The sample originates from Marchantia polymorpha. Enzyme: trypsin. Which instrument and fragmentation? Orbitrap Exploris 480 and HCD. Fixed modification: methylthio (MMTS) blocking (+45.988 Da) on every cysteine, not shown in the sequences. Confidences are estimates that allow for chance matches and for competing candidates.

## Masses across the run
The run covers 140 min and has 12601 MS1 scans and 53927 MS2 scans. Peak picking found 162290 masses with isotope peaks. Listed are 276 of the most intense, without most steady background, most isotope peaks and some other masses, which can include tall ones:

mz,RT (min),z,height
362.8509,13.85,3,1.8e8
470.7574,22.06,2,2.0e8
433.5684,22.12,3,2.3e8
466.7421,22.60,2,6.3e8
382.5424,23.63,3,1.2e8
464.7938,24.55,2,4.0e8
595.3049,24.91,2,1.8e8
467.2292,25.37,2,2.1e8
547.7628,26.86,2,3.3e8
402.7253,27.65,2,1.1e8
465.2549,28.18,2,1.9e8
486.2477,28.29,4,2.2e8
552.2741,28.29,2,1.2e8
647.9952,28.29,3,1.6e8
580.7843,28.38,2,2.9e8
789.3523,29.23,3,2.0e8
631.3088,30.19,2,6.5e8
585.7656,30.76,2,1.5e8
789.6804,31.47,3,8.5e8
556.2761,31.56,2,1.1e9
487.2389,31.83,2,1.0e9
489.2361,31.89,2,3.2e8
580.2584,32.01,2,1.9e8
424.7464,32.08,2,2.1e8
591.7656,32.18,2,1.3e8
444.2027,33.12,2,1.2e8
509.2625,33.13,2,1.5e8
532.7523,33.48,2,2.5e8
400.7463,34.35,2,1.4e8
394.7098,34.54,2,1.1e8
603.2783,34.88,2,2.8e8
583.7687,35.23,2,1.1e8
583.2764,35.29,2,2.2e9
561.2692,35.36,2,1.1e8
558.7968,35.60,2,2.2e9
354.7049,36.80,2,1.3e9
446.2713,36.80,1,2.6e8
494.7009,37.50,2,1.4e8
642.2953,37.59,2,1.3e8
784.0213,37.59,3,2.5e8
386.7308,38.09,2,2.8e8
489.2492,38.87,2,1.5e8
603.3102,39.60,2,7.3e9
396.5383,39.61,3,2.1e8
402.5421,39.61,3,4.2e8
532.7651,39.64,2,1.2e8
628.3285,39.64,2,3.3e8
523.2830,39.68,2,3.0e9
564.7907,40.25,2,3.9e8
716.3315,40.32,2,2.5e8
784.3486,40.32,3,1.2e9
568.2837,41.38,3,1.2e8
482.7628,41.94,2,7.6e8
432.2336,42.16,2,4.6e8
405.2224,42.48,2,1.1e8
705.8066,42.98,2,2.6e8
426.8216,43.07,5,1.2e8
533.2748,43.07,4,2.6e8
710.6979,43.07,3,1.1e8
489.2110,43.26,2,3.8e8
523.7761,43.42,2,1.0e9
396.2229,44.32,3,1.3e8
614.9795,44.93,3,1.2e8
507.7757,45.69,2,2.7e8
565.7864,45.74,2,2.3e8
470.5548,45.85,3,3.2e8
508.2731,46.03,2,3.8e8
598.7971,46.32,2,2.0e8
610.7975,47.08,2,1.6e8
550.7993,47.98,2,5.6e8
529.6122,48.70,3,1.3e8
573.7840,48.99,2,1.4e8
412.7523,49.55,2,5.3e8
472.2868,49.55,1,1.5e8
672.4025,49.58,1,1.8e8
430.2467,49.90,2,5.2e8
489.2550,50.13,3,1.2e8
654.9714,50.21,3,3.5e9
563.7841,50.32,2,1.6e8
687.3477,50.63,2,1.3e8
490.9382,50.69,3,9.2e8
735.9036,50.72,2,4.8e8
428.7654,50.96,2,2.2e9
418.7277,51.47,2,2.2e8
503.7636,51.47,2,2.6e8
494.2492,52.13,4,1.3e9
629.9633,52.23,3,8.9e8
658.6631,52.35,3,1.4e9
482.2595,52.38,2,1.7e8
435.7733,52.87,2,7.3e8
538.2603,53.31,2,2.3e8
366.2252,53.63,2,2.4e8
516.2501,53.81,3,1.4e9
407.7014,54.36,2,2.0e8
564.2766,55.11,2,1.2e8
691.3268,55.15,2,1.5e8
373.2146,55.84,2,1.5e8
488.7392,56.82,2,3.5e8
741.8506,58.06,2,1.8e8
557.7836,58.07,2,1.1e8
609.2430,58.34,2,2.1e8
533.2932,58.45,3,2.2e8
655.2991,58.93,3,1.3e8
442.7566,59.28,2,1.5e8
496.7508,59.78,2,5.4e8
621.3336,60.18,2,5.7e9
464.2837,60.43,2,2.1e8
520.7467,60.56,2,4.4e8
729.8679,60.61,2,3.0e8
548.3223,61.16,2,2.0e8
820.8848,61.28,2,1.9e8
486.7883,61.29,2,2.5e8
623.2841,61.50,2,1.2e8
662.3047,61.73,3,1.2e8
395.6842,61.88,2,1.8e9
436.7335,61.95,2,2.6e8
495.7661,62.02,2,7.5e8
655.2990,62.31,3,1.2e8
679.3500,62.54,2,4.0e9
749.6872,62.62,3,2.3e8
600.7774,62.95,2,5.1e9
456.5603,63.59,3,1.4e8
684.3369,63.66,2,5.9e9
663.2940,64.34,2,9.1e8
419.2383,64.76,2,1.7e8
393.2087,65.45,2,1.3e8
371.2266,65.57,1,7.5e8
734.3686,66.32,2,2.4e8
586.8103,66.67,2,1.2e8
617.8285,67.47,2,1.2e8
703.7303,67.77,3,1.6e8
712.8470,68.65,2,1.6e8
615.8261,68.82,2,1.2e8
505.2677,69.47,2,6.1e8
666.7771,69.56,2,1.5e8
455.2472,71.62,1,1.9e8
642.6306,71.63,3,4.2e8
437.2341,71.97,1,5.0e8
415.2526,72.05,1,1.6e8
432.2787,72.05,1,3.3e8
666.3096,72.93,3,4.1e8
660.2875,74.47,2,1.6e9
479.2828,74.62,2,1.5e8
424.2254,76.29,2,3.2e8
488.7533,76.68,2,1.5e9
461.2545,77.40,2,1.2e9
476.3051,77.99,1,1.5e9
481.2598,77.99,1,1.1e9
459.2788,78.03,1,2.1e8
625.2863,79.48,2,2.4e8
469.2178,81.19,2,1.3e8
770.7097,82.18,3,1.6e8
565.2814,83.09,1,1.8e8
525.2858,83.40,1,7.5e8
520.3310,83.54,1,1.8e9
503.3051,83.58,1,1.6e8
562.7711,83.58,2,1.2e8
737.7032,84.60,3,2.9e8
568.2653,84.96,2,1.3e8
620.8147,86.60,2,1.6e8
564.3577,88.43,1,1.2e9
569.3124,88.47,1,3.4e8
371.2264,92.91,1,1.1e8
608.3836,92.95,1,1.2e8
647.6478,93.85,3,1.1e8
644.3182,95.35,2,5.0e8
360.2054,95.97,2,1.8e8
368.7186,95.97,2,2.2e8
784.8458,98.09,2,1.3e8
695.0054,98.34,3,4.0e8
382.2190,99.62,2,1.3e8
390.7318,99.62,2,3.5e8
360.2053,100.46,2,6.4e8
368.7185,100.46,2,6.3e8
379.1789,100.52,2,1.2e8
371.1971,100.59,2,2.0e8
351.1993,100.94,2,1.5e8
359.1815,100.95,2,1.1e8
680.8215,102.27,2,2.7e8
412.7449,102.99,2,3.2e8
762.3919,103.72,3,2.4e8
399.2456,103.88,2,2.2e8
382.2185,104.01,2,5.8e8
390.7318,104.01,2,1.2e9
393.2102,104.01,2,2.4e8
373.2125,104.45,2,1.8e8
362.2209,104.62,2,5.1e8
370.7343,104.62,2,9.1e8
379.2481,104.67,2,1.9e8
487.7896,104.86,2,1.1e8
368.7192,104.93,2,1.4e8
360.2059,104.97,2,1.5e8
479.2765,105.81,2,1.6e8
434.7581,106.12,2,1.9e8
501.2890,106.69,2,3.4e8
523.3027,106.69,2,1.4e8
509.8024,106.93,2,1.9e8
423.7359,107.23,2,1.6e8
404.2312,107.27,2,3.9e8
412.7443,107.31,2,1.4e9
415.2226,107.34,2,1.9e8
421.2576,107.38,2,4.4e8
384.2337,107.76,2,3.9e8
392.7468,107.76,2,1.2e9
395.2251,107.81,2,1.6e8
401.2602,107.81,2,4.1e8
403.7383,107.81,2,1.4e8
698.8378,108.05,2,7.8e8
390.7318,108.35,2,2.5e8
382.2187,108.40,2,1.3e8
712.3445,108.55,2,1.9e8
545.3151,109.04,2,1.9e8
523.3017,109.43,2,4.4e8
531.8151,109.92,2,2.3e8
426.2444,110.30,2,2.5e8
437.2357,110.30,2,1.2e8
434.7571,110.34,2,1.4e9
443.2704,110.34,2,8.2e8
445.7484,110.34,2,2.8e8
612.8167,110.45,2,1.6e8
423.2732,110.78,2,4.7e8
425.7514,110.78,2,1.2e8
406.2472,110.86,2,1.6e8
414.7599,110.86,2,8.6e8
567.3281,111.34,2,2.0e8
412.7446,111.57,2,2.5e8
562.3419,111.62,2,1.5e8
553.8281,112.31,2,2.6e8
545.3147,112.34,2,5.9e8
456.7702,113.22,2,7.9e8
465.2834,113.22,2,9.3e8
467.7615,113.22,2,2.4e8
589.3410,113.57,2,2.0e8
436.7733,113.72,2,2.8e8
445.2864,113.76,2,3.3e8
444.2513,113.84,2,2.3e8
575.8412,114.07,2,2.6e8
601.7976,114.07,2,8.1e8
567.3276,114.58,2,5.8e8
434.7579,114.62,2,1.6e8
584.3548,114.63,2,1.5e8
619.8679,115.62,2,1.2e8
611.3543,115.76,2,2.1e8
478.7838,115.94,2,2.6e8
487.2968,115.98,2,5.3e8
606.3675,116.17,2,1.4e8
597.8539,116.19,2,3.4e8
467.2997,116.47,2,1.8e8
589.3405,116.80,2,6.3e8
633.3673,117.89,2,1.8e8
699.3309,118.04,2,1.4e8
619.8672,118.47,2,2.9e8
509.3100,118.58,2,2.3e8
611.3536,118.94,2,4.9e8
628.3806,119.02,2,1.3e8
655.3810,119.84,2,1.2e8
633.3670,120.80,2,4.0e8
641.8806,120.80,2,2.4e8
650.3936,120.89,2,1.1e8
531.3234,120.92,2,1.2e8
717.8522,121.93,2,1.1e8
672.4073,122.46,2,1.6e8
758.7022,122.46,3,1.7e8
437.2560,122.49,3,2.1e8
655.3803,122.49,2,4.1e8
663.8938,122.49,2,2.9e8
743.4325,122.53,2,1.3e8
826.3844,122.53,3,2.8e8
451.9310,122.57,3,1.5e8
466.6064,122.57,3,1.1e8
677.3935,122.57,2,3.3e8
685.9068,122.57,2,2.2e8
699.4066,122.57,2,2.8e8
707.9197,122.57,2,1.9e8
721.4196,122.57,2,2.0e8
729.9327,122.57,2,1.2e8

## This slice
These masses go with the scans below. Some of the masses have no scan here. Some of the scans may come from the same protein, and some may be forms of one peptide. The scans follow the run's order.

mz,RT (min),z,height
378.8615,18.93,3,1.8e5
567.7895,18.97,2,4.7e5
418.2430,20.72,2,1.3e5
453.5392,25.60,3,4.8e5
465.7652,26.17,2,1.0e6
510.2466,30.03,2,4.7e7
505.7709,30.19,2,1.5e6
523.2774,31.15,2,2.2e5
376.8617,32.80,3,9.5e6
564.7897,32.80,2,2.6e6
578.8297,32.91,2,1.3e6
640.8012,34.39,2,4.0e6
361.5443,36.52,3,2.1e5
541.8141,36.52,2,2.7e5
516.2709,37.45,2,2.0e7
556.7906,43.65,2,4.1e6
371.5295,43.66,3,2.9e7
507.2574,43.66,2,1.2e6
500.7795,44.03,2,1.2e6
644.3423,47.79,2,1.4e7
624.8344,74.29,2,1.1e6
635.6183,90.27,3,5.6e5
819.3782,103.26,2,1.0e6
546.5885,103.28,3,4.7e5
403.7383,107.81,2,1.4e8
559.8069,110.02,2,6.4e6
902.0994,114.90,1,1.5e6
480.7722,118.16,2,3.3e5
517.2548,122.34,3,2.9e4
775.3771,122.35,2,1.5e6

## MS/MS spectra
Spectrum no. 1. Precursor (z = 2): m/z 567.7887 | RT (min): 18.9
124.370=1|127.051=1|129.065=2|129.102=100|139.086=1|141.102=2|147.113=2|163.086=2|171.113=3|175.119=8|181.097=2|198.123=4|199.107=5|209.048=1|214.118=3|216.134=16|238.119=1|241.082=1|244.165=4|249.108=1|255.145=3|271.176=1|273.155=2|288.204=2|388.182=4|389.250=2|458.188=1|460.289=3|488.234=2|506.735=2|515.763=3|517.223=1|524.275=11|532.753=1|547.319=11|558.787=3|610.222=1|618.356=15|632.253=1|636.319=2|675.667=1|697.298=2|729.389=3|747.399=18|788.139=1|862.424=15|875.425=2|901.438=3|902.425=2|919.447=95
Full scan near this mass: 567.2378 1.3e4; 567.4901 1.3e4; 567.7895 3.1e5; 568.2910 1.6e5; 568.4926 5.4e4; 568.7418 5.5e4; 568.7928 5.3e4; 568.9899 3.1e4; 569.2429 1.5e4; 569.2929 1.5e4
Putative IDs:
- SKGDEASATLR, probability 99%
Protein: CP-type G domain-containing protein (AXG93_4697s1010, A0A176VR49)
Fragment matches:
- y1, 175.119
- b2-18, 198.123
- b2-17, 199.107
- b2, 216.134
- b3-18, 255.145
- y2-17, 271.176
- b3, 273.155
- y2, 288.204
- b4, 388.182
- y3, 389.250
- y4, 460.289
- y10-17^2, 515.763
- b5, 517.223
- y10^2, 524.275
- y5, 547.319
- precursor-18^2, 558.787
- y6, 618.356
- y7-18, 729.389
- y7, 747.399
- y8, 862.424
- y9-18, 901.438
- y9-17, 902.425
- y9, 919.447

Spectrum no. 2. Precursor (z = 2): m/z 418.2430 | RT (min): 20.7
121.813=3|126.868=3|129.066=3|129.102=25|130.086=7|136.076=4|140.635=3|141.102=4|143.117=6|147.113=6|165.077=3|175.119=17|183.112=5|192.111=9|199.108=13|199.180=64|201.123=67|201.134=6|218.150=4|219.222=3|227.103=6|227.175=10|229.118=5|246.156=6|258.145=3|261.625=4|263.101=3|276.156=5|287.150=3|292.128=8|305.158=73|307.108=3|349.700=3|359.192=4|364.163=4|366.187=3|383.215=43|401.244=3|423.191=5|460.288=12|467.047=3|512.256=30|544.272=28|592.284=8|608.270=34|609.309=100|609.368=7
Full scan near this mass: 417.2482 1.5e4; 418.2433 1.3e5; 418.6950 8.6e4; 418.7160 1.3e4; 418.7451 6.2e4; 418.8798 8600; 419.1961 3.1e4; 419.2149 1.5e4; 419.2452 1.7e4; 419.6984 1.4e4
Putative IDs:
- LIPEHAR, probability 98%
Protein: non-specific serine/threonine protein kinase (Mp_7g04170, A0AAF6BW00)
Fragment matches:
- y1, 175.119
- int. PE-28, 199.108
- a2, 199.180
- int. PE, 227.103
- b2, 227.175
- y2, 246.156
- y5^2, 305.158
- int. PEH, 364.163
- y3-17, 366.187
- y3, 383.215
- y4, 512.256
- y5-17, 592.284
- y5, 609.309

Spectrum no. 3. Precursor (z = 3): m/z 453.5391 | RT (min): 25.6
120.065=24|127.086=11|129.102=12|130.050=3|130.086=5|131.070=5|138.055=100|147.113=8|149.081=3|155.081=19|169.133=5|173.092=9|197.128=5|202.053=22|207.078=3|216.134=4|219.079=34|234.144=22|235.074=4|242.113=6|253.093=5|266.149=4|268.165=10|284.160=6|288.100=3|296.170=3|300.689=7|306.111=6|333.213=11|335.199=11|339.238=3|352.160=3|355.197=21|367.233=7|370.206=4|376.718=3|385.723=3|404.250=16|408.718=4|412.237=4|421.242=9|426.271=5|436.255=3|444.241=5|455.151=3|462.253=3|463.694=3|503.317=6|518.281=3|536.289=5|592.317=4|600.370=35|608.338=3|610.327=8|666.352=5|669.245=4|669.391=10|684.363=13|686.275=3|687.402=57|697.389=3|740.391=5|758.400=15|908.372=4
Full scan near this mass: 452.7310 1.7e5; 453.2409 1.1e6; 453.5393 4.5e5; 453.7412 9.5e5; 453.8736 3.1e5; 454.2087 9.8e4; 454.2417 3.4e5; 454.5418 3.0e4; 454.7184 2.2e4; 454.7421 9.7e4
Putative IDs:
- VDHSDDKEIEAT, probability 70%
Protein: non-specific serine/threonine protein kinase (Mp_7g04170, A0AAF6BW00), if the peptide is right
Fragment matches:
- y1, 120.065
- y2-18, 173.092
- b3, 352.160
- b8^2, 463.694
- b6, 669.245
- b8-18, 908.372

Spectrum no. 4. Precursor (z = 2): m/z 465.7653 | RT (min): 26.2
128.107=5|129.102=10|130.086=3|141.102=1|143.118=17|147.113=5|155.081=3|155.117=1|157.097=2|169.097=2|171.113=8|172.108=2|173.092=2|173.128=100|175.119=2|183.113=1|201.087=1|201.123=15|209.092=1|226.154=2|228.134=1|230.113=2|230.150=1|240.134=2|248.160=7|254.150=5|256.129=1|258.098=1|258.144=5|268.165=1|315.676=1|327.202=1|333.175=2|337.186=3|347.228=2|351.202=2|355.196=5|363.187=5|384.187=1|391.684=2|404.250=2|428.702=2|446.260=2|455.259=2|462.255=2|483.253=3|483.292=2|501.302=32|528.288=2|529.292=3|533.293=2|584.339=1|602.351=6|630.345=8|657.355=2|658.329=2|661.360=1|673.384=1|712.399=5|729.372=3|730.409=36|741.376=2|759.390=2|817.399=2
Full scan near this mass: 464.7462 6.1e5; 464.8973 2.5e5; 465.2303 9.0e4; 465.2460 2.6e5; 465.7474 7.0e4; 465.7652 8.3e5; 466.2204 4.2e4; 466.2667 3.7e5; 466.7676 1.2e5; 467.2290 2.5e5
Putative IDs:
- TVGATPGVTK, probability 99%
Protein: CP-type G domain-containing protein (AXG93_4697s1010, A0A176VR49)
Fragment matches:
- y1-18, 129.102
- y1-17, 130.086
- y1, 147.113
- int. PG, 155.081
- int. VG, 157.097
- int. AT, 173.092
- a2, 173.128
- b2-18, 183.113
- b2, 201.123
- int. VGA, 228.134
- int. GAT, 230.113
- a3, 230.150
- b3-18, 240.134
- y2, 248.160
- int. PGV, 254.150
- int. TPG, 256.129
- b3, 258.144
- y3, 347.228
- int. TPGV, 355.196
- y4, 404.250
- y5-18, 483.292
- y5, 501.302
- y6-18, 584.339
- y6, 602.351
- y7, 673.384
- y8-18, 712.399
- y8, 730.409

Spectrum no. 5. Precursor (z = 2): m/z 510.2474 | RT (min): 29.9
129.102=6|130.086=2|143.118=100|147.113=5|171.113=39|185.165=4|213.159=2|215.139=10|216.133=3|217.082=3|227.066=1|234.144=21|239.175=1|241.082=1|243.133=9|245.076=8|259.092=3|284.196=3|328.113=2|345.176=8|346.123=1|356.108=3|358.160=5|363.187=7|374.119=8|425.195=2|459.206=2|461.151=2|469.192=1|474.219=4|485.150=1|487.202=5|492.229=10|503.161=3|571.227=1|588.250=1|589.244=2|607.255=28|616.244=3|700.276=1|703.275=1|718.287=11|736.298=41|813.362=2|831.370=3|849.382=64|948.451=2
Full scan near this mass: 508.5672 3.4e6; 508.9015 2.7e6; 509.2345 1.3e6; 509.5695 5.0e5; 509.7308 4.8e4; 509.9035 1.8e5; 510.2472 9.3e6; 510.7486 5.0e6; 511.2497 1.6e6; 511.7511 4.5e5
Putative IDs:
- AVLEDEESK, probability 99%
Protein: CP-type G domain-containing protein (AXG93_4697s1010, A0A176VR49)
Fragment matches:
- y1-18, 129.102
- y1-17, 130.086
- a2, 143.118
- y1, 147.113
- b2, 171.113
- int. VL-28, 185.165
- int. VL, 213.159
- int. LE-28, 215.139
- y2-18, 216.133
- int. ES, 217.082
- int. ED-18, 227.066
- y2, 234.144
- int. EE-18, 241.082
- int. LE, 243.133
- int. ED, 245.076
- int. EE, 259.092
- b3, 284.196
- int. EES-18, 328.113
- y3-18, 345.176
- int. EES, 346.123
- int. EDE-18, 356.108
- int. LED, 358.160
- y3, 363.187
- int. EDE, 374.119
- y7^2, 425.195
- int. DEES, 461.151
- y4-18, 474.219
- int. LEDE, 487.202
- y4, 492.229
- int. EDEE, 503.161
- y5-18, 589.244
- y5, 607.255
- y6-18, 718.287
- y6, 736.298
- y7-18, 831.370
- y7, 849.382
- y8, 948.451

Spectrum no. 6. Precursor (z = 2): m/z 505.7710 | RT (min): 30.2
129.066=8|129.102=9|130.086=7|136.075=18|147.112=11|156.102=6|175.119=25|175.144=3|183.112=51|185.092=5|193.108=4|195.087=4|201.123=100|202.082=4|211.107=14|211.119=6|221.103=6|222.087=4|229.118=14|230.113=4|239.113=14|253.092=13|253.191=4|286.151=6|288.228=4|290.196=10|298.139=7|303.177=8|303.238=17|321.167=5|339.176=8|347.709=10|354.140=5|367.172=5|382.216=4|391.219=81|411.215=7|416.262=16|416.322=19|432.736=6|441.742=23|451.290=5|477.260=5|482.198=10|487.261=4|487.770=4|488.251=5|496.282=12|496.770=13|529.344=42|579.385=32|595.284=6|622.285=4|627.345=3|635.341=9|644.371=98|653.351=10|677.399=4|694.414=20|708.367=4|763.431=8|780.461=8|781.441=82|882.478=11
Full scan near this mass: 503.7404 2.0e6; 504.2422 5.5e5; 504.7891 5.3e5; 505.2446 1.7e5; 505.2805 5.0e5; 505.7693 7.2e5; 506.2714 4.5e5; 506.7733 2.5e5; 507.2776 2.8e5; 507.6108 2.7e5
Putative IDs:
- GATHDILQR, probability 99%
Protein: non-specific serine/threonine protein kinase (Mp_7g04170, A0AAF6BW00)
Fragment matches:
- b2, 129.066
- y1, 175.119
- int. DI-28, 201.123
- int. TH-28, 211.119
- int. TH-18, 221.103
- int. DI, 229.118
- b3, 230.113
- int. TH, 239.113
- int. HD, 253.092
- y2-17, 286.151
- y2, 303.177
- a4, 339.176
- int. THD, 354.140
- b4, 367.172
- y6-18^2, 382.216
- y6^2, 391.219
- y3, 416.262
- y7-18^2, 432.736
- y7^2, 441.742
- y8^2, 477.260
- b5, 482.198
- precursor-18^2, 496.770
- y4, 529.344
- b6, 595.284
- y5-17, 627.345
- y5, 644.371
- b7, 708.367
- y7, 882.478

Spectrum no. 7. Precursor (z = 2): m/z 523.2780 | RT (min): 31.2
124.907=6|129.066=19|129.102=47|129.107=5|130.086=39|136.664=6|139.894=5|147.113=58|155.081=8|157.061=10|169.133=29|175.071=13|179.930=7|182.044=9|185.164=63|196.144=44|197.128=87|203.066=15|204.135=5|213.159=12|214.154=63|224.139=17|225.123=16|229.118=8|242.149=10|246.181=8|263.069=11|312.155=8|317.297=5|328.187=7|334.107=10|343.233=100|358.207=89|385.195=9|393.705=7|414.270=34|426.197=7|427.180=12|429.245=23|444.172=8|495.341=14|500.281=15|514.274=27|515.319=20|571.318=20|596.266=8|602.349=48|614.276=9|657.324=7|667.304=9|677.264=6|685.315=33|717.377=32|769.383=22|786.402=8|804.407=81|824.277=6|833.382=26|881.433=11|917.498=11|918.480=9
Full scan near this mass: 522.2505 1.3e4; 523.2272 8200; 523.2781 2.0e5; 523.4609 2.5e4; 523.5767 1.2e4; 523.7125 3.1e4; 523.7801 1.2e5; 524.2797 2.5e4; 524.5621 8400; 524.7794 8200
Putative IDs:
- QLSDSTAPVK, probability 99%
Protein: CP-type G domain-containing protein (AXG93_4697s1010, A0A176VR49)
Fragment matches:
- y1-18, 129.102
- y1-17, 130.086
- y1, 147.113
- int. PV-28, 169.133
- int. SD-28, 175.071
- int. PV, 197.128
- int. SD, 203.066
- a2, 214.154
- b2-18, 224.139
- b2-17, 225.123
- b2, 242.149
- y2, 246.181
- b3-17, 312.155
- y3, 343.233
- y8-18^2, 393.705
- y4, 414.270
- b4-18, 426.197
- b4-17, 427.180
- precursor-18^2, 514.274
- y5, 515.319
- y6, 602.349
- b6-18, 614.276
- b7-18, 685.315
- y7, 717.377
- y8-18, 786.402
- y8, 804.407
- b9-18, 881.433
- y9, 917.498

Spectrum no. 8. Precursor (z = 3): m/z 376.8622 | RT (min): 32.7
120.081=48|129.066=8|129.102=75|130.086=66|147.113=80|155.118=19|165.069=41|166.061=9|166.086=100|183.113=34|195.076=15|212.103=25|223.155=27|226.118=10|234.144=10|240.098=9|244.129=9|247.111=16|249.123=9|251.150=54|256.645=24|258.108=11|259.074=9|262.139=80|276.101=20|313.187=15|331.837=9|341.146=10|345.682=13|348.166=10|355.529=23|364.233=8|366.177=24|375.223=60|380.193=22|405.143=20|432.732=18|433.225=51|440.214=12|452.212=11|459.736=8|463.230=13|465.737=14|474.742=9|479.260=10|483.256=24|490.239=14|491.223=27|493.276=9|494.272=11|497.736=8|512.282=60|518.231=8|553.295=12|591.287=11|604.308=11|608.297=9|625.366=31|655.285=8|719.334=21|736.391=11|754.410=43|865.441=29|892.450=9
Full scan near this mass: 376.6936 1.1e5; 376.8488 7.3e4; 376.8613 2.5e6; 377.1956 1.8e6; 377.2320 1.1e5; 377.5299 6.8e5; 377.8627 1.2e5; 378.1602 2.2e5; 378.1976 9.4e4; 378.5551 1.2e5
Putative IDs:
- VM[+15.9949]QEIHLDK, probability 99%
Protein: CP-type G domain-containing protein (AXG93_4697s1010, A0A176VR49)
Fragment matches:
- y1-18, 129.102
- y1-17, 130.086
- y1, 147.113
- b2-64, 183.113
- y2-18, 244.129
- b2, 247.111
- y4^2, 256.645
- y2, 262.139
- y5^2, 313.187
- precursor-64^3, 355.529
- int. IHL, 364.233
- int. HLD, 366.177
- y3, 375.223
- int. EIH, 380.193
- int. M[+15.9949]QE, 405.143
- y7-18^2, 432.732
- y7-17^2, 433.225
- b4-64, 440.214
- int. IHLD, 479.260
- int. EIHL, 493.276
- y4-18, 494.272
- y4, 512.282
- int. M[+15.9949]QEI, 518.231
- b5-64, 553.295
- y5, 625.366
- y6-18, 736.391
- y6, 754.410
- y7-17, 865.441

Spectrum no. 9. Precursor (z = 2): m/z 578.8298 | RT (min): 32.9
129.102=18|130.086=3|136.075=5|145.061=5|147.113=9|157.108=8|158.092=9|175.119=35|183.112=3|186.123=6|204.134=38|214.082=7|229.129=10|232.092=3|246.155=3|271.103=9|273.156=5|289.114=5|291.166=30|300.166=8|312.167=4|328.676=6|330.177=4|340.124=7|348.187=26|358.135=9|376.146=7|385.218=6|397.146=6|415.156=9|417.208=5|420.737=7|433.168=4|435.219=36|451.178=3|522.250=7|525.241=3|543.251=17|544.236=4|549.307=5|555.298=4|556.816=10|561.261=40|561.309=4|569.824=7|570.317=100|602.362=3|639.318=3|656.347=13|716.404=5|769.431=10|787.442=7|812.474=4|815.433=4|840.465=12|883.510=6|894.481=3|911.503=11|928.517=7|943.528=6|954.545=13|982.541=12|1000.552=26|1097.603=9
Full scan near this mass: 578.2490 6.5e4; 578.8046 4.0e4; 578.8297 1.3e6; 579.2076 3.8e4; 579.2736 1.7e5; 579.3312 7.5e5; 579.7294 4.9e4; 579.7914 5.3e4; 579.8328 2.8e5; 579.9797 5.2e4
Putative IDs:
- RGGVANTLAAAR, probability 99%
Protein: CP-type G domain-containing protein (AXG93_4697s1010, A0A176VR49)
Fragment matches:
- y1-18, 157.108
- y1-17, 158.092
- y1, 175.119
- y2-17, 229.129
- y2, 246.155
- y3-17, 300.166
- b7^2, 328.676
- b8^2, 385.218
- b9^2, 420.737
- b6, 555.298
- precursor-18^2, 569.824
- precursor-17^2, 570.317
- y6, 602.362
- b7-17, 639.318
- b7, 656.347
- y7, 716.404
- b8, 769.431
- y8, 787.442
- a9, 812.474
- b9, 840.465
- a10, 883.510
- b10-17, 894.481
- b10, 911.503
- y10, 943.528
- a11, 954.545
- b11, 982.541
- y11, 1000.552

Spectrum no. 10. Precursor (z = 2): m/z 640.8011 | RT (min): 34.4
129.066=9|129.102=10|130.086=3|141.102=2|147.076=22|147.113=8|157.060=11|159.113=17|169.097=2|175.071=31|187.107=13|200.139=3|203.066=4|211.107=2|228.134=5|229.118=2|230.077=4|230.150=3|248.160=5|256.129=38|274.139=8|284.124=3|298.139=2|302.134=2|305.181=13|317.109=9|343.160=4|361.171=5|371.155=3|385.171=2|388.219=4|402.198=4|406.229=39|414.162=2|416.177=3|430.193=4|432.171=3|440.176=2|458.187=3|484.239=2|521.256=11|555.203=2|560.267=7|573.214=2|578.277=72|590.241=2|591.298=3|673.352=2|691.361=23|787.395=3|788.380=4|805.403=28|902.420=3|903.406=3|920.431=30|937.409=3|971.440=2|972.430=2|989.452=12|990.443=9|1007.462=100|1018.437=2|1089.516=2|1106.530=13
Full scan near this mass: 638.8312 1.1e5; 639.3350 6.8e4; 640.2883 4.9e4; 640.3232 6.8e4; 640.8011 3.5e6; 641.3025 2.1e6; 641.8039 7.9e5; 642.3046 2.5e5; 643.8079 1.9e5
Putative IDs:
- SSVSDNIGDTGTK, probability 99%
Protein: non-specific serine/threonine protein kinase (Mp_7g04170, A0AAF6BW00)
Fragment matches:
- y1-18, 129.102
- y1-17, 130.086
- a2, 147.076
- y1, 147.113
- b2-18, 157.060
- int. SV-28, 159.113
- int. SV-18, 169.097
- b2, 175.071
- int. SV, 187.107
- int. NI-28, 200.139
- int. SD, 203.066
- int. NI, 228.134
- int. DN, 230.077
- y2-18, 230.150
- y2, 248.160
- b3-18, 256.129
- b3, 274.139
- int. VSD-18, 284.124
- int. VSD, 302.134
- y3, 305.181
- int. SDN, 317.109
- b4-18, 343.160
- b4, 361.171
- y4-18, 388.219
- y4, 406.229
- int. VSDN, 416.177
- int. SDNI, 430.193
- b5-18, 458.187
- y5, 521.256
- y6-18, 560.267
- b6-17, 573.214
- y6, 578.277
- b6, 590.241
- y7-18, 673.352
- y7, 691.361
- y8-18, 787.395
- y8-17, 788.380
- y8, 805.403
- y9-18, 902.420
- y9-17, 903.406
- y9, 920.431
- y10-18, 989.452
- y10-17, 990.443
- y10, 1007.462
- y11, 1106.530

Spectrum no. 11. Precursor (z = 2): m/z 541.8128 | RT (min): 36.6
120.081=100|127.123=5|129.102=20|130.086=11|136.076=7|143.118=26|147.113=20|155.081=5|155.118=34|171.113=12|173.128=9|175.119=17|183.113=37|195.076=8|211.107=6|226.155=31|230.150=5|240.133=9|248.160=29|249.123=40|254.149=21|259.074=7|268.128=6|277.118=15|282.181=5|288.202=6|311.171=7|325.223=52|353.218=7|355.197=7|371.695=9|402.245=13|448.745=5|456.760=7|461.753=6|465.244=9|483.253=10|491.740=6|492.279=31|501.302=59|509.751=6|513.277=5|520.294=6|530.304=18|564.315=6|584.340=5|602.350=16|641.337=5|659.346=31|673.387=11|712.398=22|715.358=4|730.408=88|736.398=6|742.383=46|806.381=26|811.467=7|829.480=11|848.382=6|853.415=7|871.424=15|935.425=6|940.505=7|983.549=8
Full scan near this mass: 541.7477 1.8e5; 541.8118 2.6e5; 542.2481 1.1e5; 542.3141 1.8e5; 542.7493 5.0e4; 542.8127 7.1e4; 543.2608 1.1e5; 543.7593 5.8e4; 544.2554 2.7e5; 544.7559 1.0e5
Against scan 4, this peptide measures about 152.10 Da heavier. Shared peaks include that scan's y1, y2, y5, y6, y7 and y8. Moved by the same mass: scan 4's b2 to 353.218 (b4 here).
Putative IDs:
- VAT[-18.0106]VGATPGVTK, probability 90%
Protein: CP-type G domain-containing protein (AXG93_4697s1010, A0A176VR49)
Fragment matches:
- y1-18, 129.102
- y1-17, 130.086
- a2, 143.118
- y1, 147.113
- int. AT[-18.0106], 155.081
- int. T[-18.0106]V-28, 155.118
- b2, 171.113
- int. T[-18.0106]V, 183.113
- a3, 226.155
- y2-18, 230.150
- int. T[-18.0106]VG, 240.133
- y2, 248.160
- b3, 254.149
- int. AT[-18.0106]VG, 311.171
- a4, 325.223
- b4, 353.218
- int. TPGV, 355.197
- y10^2, 456.760
- y11^2, 492.279
- y5, 501.302
- b7-18, 564.315
- y6-18, 584.340
- y6, 602.350
- y7, 673.387
- y8-18, 712.398
- y8, 730.408
- b9, 736.398
- y9-18, 811.467
- y9, 829.480
- y11, 983.549

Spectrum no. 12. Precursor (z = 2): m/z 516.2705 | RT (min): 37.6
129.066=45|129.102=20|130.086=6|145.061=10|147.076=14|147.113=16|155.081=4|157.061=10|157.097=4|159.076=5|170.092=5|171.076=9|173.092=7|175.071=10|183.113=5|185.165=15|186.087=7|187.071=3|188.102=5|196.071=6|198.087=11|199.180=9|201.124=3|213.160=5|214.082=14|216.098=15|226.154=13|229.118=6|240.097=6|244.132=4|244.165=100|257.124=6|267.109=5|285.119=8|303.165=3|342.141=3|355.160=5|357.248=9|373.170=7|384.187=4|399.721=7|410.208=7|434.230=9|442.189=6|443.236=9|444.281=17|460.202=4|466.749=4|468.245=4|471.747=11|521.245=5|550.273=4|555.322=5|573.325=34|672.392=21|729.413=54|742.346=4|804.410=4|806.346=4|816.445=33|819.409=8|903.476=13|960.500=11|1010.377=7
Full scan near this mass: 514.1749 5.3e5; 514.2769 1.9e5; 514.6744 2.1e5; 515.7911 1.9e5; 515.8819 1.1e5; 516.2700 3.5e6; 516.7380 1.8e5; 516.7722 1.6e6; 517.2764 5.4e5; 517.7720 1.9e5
Putative IDs:
- AGSSGVESLPK, probability 99%
Protein: non-specific serine/threonine protein kinase (Mp_7g04170, A0AAF6BW00)
Fragment matches:
- b2, 129.066
- y1-18, 129.102
- y1-17, 130.086
- int. GS, 145.061
- int. SS-28, 147.076
- y1, 147.113
- int. SS-18, 157.061
- int. GV, 157.097
- int. SS, 175.071
- int. SL-18, 183.113
- a3, 188.102
- b3-18, 198.087
- int. SL, 201.124
- b3, 216.098
- y2-18, 226.154
- int. VE, 229.118
- y2, 244.165
- b4-18, 285.119
- b5-18, 342.141
- y3, 357.248
- int. SGVE, 373.170
- y8-18^2, 399.721
- y9-18^2, 443.236
- y4, 444.281
- y10-18^2, 471.747
- y5, 573.325
- y6, 672.392
- y7, 729.413
- y8, 816.445
- y9, 903.476
- y10, 960.500

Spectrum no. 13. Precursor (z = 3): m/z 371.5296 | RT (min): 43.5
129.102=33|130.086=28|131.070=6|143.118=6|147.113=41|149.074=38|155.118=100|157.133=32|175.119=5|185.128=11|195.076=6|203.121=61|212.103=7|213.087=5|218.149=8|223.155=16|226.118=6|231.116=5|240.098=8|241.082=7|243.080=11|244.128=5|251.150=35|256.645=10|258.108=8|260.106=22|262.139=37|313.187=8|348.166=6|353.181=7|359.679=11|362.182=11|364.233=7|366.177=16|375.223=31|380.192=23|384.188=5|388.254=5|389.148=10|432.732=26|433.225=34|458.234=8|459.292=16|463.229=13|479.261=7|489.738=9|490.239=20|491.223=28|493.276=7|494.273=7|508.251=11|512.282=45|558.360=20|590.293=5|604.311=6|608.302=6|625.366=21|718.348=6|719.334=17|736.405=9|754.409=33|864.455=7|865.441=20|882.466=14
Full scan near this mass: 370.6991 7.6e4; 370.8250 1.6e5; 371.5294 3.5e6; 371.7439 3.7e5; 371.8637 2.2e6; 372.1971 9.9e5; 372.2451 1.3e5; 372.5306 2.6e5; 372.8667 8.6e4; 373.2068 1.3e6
Relative to scan 8, this peptide measures about 16.00 Da lighter. The peaks in common include that scan's y1, y2, y3, y4, y4^2, y5, y5^2 and y6. Shifted by that mass: that scan's b2 to 231.116.
Putative IDs:
- VMQEIHLDK, probability 99%
Protein: CP-type G domain-containing protein (AXG93_4697s1010, A0A176VR49)
Fragment matches:
- y1-18, 129.102
- y1-17, 130.086
- y1, 147.113
- a2, 203.121
- int. IH-28, 223.155
- b2, 231.116
- int. QE-18, 240.098
- y2-18, 244.128
- int. IH, 251.150
- y4^2, 256.645
- int. QE, 258.108
- int. MQ, 260.106
- y2, 262.139
- y5^2, 313.187
- int. EIH-18, 362.182
- int. IHL, 364.233
- int. HLD, 366.177
- y3, 375.223
- int. EIH, 380.192
- int. MQE, 389.148
- y7-18^2, 432.732
- y7-17^2, 433.225
- int. IHLD, 479.261
- int. EIHL, 493.276
- y4-18, 494.273
- int. QEIH, 508.251
- y4, 512.282
- y5, 625.366
- y6, 754.409
- y7-18, 864.455
- y7-17, 865.441
- y7, 882.466

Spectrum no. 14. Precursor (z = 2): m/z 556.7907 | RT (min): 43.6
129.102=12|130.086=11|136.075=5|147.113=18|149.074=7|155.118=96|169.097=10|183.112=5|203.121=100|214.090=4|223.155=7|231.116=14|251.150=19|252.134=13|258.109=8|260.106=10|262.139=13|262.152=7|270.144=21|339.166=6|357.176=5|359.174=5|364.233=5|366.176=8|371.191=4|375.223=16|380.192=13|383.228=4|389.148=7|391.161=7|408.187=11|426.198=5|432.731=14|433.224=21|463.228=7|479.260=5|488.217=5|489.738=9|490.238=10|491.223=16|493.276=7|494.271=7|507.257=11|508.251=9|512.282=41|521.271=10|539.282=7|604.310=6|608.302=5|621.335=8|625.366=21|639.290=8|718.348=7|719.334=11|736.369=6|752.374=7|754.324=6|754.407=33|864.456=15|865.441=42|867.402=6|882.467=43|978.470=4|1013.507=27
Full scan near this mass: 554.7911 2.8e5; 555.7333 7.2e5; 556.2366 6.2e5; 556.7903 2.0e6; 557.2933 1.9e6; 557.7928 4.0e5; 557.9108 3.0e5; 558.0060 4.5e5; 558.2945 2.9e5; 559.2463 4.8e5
Same neutral mass as scan 13, in a different charge state and at about the same time. The peaks in common include scan 13's b2, y1, y2, y3, y4, y5, y6 and y7.
Putative IDs:
- VMQEIHLDK, probability 99%
Protein: CP-type G domain-containing protein (AXG93_4697s1010, A0A176VR49)
Fragment matches:
- y1-18, 129.102
- y1-17, 130.086
- y1, 147.113
- a2, 203.121
- int. IH-28, 223.155
- b2, 231.116
- int. IH, 251.150
- int. QE, 258.109
- int. MQ, 260.106
- y2, 262.139
- b3, 359.174
- int. IHL, 364.233
- int. HLD, 366.176
- int. QEI, 371.191
- y3, 375.223
- int. EIH, 380.192
- int. MQE, 389.148
- y7-18^2, 432.731
- y7-17^2, 433.224
- int. IHLD, 479.260
- b4, 488.217
- int. EIHL, 493.276
- y4-18, 494.271
- y8^2, 507.257
- int. QEIH, 508.251
- y4, 512.282
- y5, 625.366
- y6, 754.407
- y7-18, 864.456
- y7-17, 865.441
- y7, 882.467
- y8, 1013.507

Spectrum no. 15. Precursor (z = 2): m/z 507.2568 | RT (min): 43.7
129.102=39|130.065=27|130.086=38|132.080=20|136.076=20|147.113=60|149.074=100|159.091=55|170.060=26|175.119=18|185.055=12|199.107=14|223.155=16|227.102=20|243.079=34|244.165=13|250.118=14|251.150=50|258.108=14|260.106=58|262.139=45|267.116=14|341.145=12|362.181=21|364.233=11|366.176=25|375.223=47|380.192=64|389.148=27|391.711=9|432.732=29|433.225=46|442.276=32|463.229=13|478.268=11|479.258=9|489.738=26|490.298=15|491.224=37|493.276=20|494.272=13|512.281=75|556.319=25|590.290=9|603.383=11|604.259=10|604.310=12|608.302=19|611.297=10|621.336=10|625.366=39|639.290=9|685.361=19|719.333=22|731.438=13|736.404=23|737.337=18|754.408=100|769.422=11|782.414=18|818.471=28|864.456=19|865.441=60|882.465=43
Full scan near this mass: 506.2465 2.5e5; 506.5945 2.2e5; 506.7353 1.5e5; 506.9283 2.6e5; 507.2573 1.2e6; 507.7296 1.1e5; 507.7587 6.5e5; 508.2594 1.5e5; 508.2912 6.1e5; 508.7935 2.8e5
Compared with scan 14, this peptide measures about 99.07 Da lighter. The two peak together, so the shorter may have broken off the longer in the ion source. The peaks in common include scan 14's y1, y2, y3, y4, y5, y6 and y7. Moved by the same mass: scan 14's b3 to 260.106 (b2 here), b4 to 389.148 (b3 here).
Putative IDs:
- MQEIHLDK, probability 99%
Protein: CP-type G domain-containing protein (AXG93_4697s1010, A0A176VR49)
Fragment matches:
- y1-18, 129.102
- y1-17, 130.086
- y1, 147.113
- int. IH-28, 223.155
- b2-17, 243.079
- int. IH, 251.150
- int. QE, 258.108
- b2, 260.106
- y2, 262.139
- int. EIH-18, 362.181
- int. IHL, 364.233
- int. HLD, 366.176
- y3, 375.223
- int. EIH, 380.192
- b3, 389.148
- y7-18^2, 432.732
- y7-17^2, 433.225
- int. IHLD, 479.258
- int. EIHL, 493.276
- y4-18, 494.272
- y4, 512.281
- a5, 611.297
- y5, 625.366
- b5, 639.290
- y6-18, 736.404
- y6, 754.408
- y7-18, 864.456
- y7-17, 865.441
- y7, 882.465

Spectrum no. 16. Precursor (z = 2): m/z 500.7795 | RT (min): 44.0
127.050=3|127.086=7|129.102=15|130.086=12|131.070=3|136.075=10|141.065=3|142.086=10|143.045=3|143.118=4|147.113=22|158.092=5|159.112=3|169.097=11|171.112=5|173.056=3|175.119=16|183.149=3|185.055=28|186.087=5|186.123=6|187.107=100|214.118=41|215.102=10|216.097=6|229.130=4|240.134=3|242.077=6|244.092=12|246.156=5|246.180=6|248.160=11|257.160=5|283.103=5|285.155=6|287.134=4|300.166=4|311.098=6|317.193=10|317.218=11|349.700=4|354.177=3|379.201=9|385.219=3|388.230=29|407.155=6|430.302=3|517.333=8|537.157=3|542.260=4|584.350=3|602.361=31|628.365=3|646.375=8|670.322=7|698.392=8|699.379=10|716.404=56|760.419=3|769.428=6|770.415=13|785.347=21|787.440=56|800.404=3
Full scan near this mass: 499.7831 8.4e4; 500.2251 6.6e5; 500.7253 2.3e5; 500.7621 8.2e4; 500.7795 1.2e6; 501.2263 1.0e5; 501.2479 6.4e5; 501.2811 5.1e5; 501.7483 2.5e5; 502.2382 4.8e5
Against scan 9, the neutral mass is about 156.10 Da lighter. Shared peaks include that scan's y1, y2, y6, y7 and y8.
Putative IDs:
- GGVANTLAAAR, probability 99%
Protein: CP-type G domain-containing protein (AXG93_4697s1010, A0A176VR49)
Fragment matches:
- int. VA-28, 143.118
- y1-17, 158.092
- int. VA, 171.112
- y1, 175.119
- int. AN, 186.087
- a3, 186.123
- b3, 214.118
- int. NT, 216.097
- y2-17, 229.130
- y2, 246.156
- a4, 257.160
- b4, 285.155
- int. ANT, 287.134
- y3-17, 300.166
- y3, 317.193
- y7-18^2, 349.700
- y8-18^2, 385.219
- y4, 388.230
- y6-18, 584.350
- y6, 602.361
- y7-18, 698.392
- y7-17, 699.379
- y7, 716.404
- y8-18, 769.428
- y8-17, 770.415
- y8, 787.440

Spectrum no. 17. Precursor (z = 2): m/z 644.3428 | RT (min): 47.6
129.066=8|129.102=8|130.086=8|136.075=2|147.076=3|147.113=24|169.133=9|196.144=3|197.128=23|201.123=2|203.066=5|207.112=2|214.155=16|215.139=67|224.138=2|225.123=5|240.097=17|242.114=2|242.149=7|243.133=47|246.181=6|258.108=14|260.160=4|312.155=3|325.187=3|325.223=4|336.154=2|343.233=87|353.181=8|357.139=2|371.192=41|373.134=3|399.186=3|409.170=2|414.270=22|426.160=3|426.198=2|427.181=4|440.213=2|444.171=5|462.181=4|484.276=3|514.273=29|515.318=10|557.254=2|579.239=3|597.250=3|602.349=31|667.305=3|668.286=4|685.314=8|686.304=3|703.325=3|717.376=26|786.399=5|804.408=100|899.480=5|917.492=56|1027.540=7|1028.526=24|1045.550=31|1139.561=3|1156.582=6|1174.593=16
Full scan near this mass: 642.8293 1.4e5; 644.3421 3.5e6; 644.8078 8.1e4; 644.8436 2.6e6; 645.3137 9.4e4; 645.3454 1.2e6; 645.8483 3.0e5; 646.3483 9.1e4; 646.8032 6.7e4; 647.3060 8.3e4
Against scan 7, the neutral mass is about 242.13 Da heavier. Recurring here: scan 7's y2, y3, y4, y5, y6, y7, y8 and y9. Moved by the same mass: that scan's b2 to 484.276 (b4 here).
Putative IDs:
- IEQLSDSTAPVK, probability 99%
Protein: CP-type G domain-containing protein (AXG93_4697s1010, A0A176VR49)
Fragment matches:
- y1-18, 129.102
- y1-17, 130.086
- y1, 147.113
- int. PV-28, 169.133
- int. PV, 197.128
- int. LS, 201.123
- int. SD, 203.066
- int. QL-28, 214.155
- a2, 215.139
- b2-18, 225.123
- int. EQ-18, 240.097
- int. QL, 242.149
- b2, 243.133
- y2, 246.181
- int. EQ, 258.108
- y3-18, 325.223
- y3, 343.233
- b3-18, 353.181
- b3, 371.192
- y4, 414.270
- b4, 484.276
- y10-18^2, 514.273
- y5, 515.318
- y6, 602.349
- y7, 717.376
- y8-18, 786.399
- y8, 804.408
- y9-18, 899.480
- y9, 917.492
- y10-18, 1027.540
- y10-17, 1028.526
- y10, 1045.550
- y11-18, 1156.582
- y11, 1174.593

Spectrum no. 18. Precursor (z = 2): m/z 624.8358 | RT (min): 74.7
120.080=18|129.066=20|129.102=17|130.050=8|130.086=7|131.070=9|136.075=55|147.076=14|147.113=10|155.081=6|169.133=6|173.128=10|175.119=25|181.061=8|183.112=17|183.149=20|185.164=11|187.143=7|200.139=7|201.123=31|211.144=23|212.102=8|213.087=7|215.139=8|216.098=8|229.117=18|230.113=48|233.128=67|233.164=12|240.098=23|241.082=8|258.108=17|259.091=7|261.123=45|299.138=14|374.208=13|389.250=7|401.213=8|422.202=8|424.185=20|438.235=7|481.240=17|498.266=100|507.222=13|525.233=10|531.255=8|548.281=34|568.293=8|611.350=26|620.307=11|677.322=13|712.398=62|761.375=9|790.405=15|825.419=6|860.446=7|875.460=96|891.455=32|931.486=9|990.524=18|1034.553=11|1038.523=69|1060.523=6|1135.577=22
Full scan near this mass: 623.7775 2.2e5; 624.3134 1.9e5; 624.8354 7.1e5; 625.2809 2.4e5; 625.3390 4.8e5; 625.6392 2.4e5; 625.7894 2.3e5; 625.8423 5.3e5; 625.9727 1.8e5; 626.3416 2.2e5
Putative IDs:
- IPYYTLPPER, probability 99%
Protein: CP-type G domain-containing protein (AXG93_4697s1010, A0A176VR49)
Fragment matches:
- immonium Y, 136.075
- y1, 175.119
- a2, 183.149
- int. TL-28, 187.143
- b2, 211.144
- int. TL, 215.139
- int. PY-28, 233.128
- int. PY, 261.123
- b3, 374.208
- y3, 401.213
- int. PYY, 424.185
- y7^2, 438.235
- y4-17, 481.240
- y4, 498.266
- int. PYYT, 525.233
- y9^2, 568.293
- y5, 611.350
- b5-18, 620.307
- y6, 712.398
- y7, 875.460
- y8, 1038.523
- y9, 1135.577

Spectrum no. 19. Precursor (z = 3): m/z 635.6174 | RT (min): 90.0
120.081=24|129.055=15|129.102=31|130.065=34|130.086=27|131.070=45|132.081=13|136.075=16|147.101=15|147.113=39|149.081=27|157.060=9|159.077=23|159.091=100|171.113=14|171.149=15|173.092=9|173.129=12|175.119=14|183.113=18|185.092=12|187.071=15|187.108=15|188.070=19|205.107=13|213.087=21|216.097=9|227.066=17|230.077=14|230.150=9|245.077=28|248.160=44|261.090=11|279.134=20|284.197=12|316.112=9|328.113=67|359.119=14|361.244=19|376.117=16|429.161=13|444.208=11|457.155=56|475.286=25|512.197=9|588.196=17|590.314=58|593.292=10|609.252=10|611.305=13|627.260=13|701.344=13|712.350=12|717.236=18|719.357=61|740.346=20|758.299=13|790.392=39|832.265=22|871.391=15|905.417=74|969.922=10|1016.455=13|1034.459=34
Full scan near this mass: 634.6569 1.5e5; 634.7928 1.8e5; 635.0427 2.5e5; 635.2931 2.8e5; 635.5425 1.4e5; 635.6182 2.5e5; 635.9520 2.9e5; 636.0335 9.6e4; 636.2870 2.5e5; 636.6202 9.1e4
Putative IDs:
- LGIPDDEMEDAEDNLTK, probability 99%
Protein: CP-type G domain-containing protein (AXG93_4697s1010, A0A176VR49)
Fragment matches:
- y1-18, 129.102
- y1-17, 130.086
- y1, 147.113
- b2, 171.113
- y2-18, 230.150
- y2, 248.160
- b3, 284.197
- int. EDA, 316.112
- int. PDD, 328.113
- int. EDN, 359.119
- y3, 361.244
- int. DEM, 376.117
- y8-18^2, 444.208
- int. PDDE, 457.155
- y4, 475.286
- int. PDDEM, 588.196
- y5, 590.314
- b6-18, 593.292
- b6, 611.305
- y6-18, 701.344
- a7, 712.350
- int. PDDEME, 717.236
- y6, 719.357
- b7, 740.346
- y7, 790.392
- b8, 871.391
- y8, 905.417
- y9-18, 1016.455
- y9, 1034.459

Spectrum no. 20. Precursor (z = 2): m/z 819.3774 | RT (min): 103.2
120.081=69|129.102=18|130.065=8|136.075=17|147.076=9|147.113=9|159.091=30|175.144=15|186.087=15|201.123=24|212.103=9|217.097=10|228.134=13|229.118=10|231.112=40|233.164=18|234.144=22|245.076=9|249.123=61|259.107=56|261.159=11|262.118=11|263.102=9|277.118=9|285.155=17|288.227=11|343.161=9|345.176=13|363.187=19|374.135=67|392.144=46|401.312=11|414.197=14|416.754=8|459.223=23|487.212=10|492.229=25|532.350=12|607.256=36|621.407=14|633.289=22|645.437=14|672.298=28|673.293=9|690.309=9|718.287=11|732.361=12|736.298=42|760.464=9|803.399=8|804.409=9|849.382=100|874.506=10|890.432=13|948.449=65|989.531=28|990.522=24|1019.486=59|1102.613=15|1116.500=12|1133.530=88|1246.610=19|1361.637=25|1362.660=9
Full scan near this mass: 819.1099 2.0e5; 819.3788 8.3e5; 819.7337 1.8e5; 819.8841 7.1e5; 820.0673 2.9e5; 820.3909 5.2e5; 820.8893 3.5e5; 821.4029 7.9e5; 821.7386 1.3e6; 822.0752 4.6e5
Against scan 5, this peptide measures about 618.26 Da heavier. The peaks in common include that scan's y1, y2, y3, y4, y5, y6, y7 and y8.
Putative IDs:
- EFDINAVLEDEESK, probability 99%
Protein: CP-type G domain-containing protein (AXG93_4697s1010, A0A176VR49)
Fragment matches:
- immonium F, 120.081
- y1-18, 129.102
- y1, 147.113
- int. NA, 186.087
- int. DI-28, 201.123
- int. IN, 228.134
- int. DI, 229.118
- y2, 234.144
- int. ED, 245.076
- a2, 249.123
- b2-18, 259.107
- int. FD, 263.102
- b2, 277.118
- int. NAV, 285.155
- int. DIN, 343.161
- y3-18, 345.176
- y3, 363.187
- b3-18, 374.135
- b3, 392.144
- int. DINA, 414.197
- y4, 492.229
- y5, 607.256
- b6-18, 672.298
- b6, 690.309
- y6-18, 718.287
- y6, 736.298
- y7, 849.382
- y8, 948.449
- y9, 1019.486
- y10-17, 1116.500
- y10, 1133.530
- y11, 1246.610
- y12, 1361.637

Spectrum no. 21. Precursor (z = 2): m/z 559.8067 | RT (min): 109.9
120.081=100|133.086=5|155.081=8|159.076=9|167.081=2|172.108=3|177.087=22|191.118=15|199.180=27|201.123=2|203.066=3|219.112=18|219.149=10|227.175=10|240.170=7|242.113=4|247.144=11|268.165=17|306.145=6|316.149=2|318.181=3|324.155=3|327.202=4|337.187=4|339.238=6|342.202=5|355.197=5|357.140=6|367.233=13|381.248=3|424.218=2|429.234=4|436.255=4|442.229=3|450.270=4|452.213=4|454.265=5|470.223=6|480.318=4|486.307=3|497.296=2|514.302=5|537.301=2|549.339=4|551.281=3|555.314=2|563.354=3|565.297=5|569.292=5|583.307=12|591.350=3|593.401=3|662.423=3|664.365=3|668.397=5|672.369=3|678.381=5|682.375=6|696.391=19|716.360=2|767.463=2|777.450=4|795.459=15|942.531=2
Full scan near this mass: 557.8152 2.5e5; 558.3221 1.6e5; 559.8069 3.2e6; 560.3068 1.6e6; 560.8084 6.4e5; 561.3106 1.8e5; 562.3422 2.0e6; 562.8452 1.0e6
Putative IDs:
- LLDSPGIVFAS, probability 99%
Protein: CP-type G domain-containing protein (AXG93_4697s1010, A0A176VR49)
Fragment matches:
- immonium F, 120.081
- int. PG, 155.081
- y2-18, 159.076
- y2, 177.087
- int. FA-28, 191.118
- a2, 199.180
- int. DS, 203.066
- int. FA, 219.112
- int. VF-28, 219.149
- b2, 227.175
- int. SPG, 242.113
- int. VF, 247.144
- int. PGI, 268.165
- y3-18, 306.145
- int. LDS, 316.149
- int. VFA, 318.181
- y3, 324.155
- b3, 342.202
- int. SPGI, 355.197
- int. DSPG, 357.140
- int. PGIV, 367.233
- b4, 429.234
- int. PGIVF, 514.302
- a6, 555.314
- b6-18, 565.297
- b6, 583.307
- a7, 668.397
- y7-18, 672.369
- b7-18, 678.381
- b7, 696.391
- a8, 767.463
- b8-18, 777.450
- b8, 795.459
- b9, 942.531

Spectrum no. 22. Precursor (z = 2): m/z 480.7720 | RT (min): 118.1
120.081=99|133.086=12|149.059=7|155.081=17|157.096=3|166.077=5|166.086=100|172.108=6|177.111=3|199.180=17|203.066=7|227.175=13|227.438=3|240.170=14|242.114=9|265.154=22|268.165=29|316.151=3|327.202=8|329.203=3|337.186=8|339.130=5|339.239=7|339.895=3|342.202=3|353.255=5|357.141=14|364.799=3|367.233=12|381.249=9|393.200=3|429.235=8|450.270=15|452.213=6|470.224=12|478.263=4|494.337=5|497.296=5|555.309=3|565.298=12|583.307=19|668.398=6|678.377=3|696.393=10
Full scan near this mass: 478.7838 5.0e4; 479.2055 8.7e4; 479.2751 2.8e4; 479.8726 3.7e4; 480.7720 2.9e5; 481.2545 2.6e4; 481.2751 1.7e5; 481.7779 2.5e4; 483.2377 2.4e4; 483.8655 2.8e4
Compared with scan 21, the neutral mass is about 158.07 Da lighter. The peaks in common include scan 21's b2, b3, b4, b6 and b7. Shifted by that mass: scan 21's y3 to 166.086 (y1 here).
Putative IDs:
- LLDSPGIVF, probability 99%
Protein: CP-type G domain-containing protein (AXG93_4697s1010, A0A176VR49)
Fragment matches:
- immonium F, 120.081
- int. PG, 155.081
- y1, 166.086
- a2, 199.180
- int. DS, 203.066
- b2, 227.175
- int. SPG, 242.114
- y2, 265.154
- int. PGI, 268.165
- int. LDS, 316.151
- b3, 342.202
- int. DSPG, 357.141
- int. PGIV, 367.233
- b4, 429.235
- a6, 555.309
- b6-18, 565.298
- b6, 583.307
- a7, 668.398
- b7-18, 678.377
- b7, 696.393

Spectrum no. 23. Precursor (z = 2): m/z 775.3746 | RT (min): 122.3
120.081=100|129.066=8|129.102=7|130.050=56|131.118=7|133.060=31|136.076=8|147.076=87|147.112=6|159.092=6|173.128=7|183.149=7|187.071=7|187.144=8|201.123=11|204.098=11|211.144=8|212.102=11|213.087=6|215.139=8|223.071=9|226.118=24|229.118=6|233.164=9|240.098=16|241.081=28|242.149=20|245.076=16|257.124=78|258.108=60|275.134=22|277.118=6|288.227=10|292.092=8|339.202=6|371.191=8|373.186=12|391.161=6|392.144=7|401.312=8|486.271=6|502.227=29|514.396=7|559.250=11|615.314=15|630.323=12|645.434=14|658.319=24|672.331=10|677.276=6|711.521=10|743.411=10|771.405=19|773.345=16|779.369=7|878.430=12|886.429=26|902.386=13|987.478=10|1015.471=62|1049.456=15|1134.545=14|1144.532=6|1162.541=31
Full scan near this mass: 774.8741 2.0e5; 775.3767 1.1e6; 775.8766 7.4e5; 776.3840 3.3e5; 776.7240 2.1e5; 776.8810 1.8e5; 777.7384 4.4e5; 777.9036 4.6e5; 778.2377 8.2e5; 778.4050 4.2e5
Putative IDs:
- IPQFEGVDEFLQQ, probability 90%
Protein: CP-type G domain-containing protein (AXG93_4697s1010, A0A176VR49)
Fragment matches:
- immonium F, 120.081
- y1-18, 129.066
- y1-17, 130.050
- y1, 147.076
- a2, 183.149
- int. EG, 187.071
- b2, 211.144
- int. PQ, 226.118
- int. LQ, 242.149
- int. DE, 245.076
- y2-18, 257.124
- y2-17, 258.108
- y2, 275.134
- int. FE, 277.118
- b3, 339.202
- y3-17, 371.191
- int. PQF, 373.186
- int. DEF, 392.144
- b4, 486.271
- int. PQFE, 502.227
- int. PQFEG, 559.250
- b5, 615.314
- int. PQFEGV, 658.319
- b6, 672.331
- a7, 743.411
- b7, 771.405
- y7, 878.430
- b8, 886.429
- a9, 987.478
- b9, 1015.471
- a10, 1134.545
- b10-18, 1144.532
- b10, 1162.541

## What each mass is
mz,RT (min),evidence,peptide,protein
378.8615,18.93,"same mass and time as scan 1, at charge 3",SKGDEASATLR,CP-type G domain-containing protein (A0A176VR49)
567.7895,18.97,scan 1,SKGDEASATLR,CP-type G domain-containing protein (A0A176VR49)
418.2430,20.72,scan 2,LIPEHAR,non-specific serine/threonine protein kinase (A0AAF6BW00)
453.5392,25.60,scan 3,VDHSDDKEIEAT (uncertain),"non-specific serine/threonine protein kinase (A0AAF6BW00), if the peptide is right"
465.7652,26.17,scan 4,TVGATPGVTK,CP-type G domain-containing protein (A0A176VR49)
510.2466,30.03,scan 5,AVLEDEESK,CP-type G domain-containing protein (A0A176VR49)
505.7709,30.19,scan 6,GATHDILQR,non-specific serine/threonine protein kinase (A0AAF6BW00)
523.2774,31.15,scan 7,QLSDSTAPVK,CP-type G domain-containing protein (A0A176VR49)
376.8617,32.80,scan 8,VM[+15.9949]QEIHLDK,CP-type G domain-containing protein (A0A176VR49)
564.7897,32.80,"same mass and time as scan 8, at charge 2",VM[+15.9949]QEIHLDK,CP-type G domain-containing protein (A0A176VR49)
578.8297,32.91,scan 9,RGGVANTLAAAR,CP-type G domain-containing protein (A0A176VR49)
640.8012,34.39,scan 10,SSVSDNIGDTGTK,non-specific serine/threonine protein kinase (A0AAF6BW00)
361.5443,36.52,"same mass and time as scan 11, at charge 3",VAT[-18.0106]VGATPGVTK,CP-type G domain-containing protein (A0A176VR49)
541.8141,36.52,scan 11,VAT[-18.0106]VGATPGVTK,CP-type G domain-containing protein (A0A176VR49)
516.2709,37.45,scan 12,AGSSGVESLPK,non-specific serine/threonine protein kinase (A0AAF6BW00)
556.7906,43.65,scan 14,VMQEIHLDK,CP-type G domain-containing protein (A0A176VR49)
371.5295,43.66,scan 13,VMQEIHLDK,CP-type G domain-containing protein (A0A176VR49)
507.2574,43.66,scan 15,MQEIHLDK,CP-type G domain-containing protein (A0A176VR49)
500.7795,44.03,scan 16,GGVANTLAAAR,CP-type G domain-containing protein (A0A176VR49)
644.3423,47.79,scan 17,IEQLSDSTAPVK,CP-type G domain-containing protein (A0A176VR49)
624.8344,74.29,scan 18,IPYYTLPPER,CP-type G domain-containing protein (A0A176VR49)
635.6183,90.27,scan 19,LGIPDDEMEDAEDNLTK,CP-type G domain-containing protein (A0A176VR49)
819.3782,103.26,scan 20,EFDINAVLEDEESK,CP-type G domain-containing protein (A0A176VR49)
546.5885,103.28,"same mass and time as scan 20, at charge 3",EFDINAVLEDEESK,CP-type G domain-containing protein (A0A176VR49)
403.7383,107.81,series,"probably a PEG-type polymer or detergent, in a series 44.026 Da apart in neutral mass",-
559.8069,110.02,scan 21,LLDSPGIVFAS,CP-type G domain-containing protein (A0A176VR49)
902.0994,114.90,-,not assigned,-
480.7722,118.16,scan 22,LLDSPGIVF,CP-type G domain-containing protein (A0A176VR49)
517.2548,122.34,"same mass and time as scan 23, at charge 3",IPQFEGVDEFLQQ,CP-type G domain-containing protein (A0A176VR49)
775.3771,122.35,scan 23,IPQFEGVDEFLQQ,CP-type G domain-containing protein (A0A176VR49)

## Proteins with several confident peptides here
- Scans 1, 4, 5, 7, 8, 9, 11, 13, 14, 15, 16, 17, 18, 19, 20, 21, 22 and 23: 16 peptides of CP-type G domain-containing protein (AXG93_4697s1010, A0A176VR49). These scans cover residues 94-110, 301-321, 325-346, 351-362, 379-391, 401-412, 423-432 and 450-463 of its 520 residues.
- Scans 2, 6, 10 and 12: 4 peptides of non-specific serine/threonine protein kinase (Mp_7g04170, A0AAF6BW00). These scans cover residues 15-27, 79-89 and 455-470 of its 478 residues. Scan 3 may belong here too.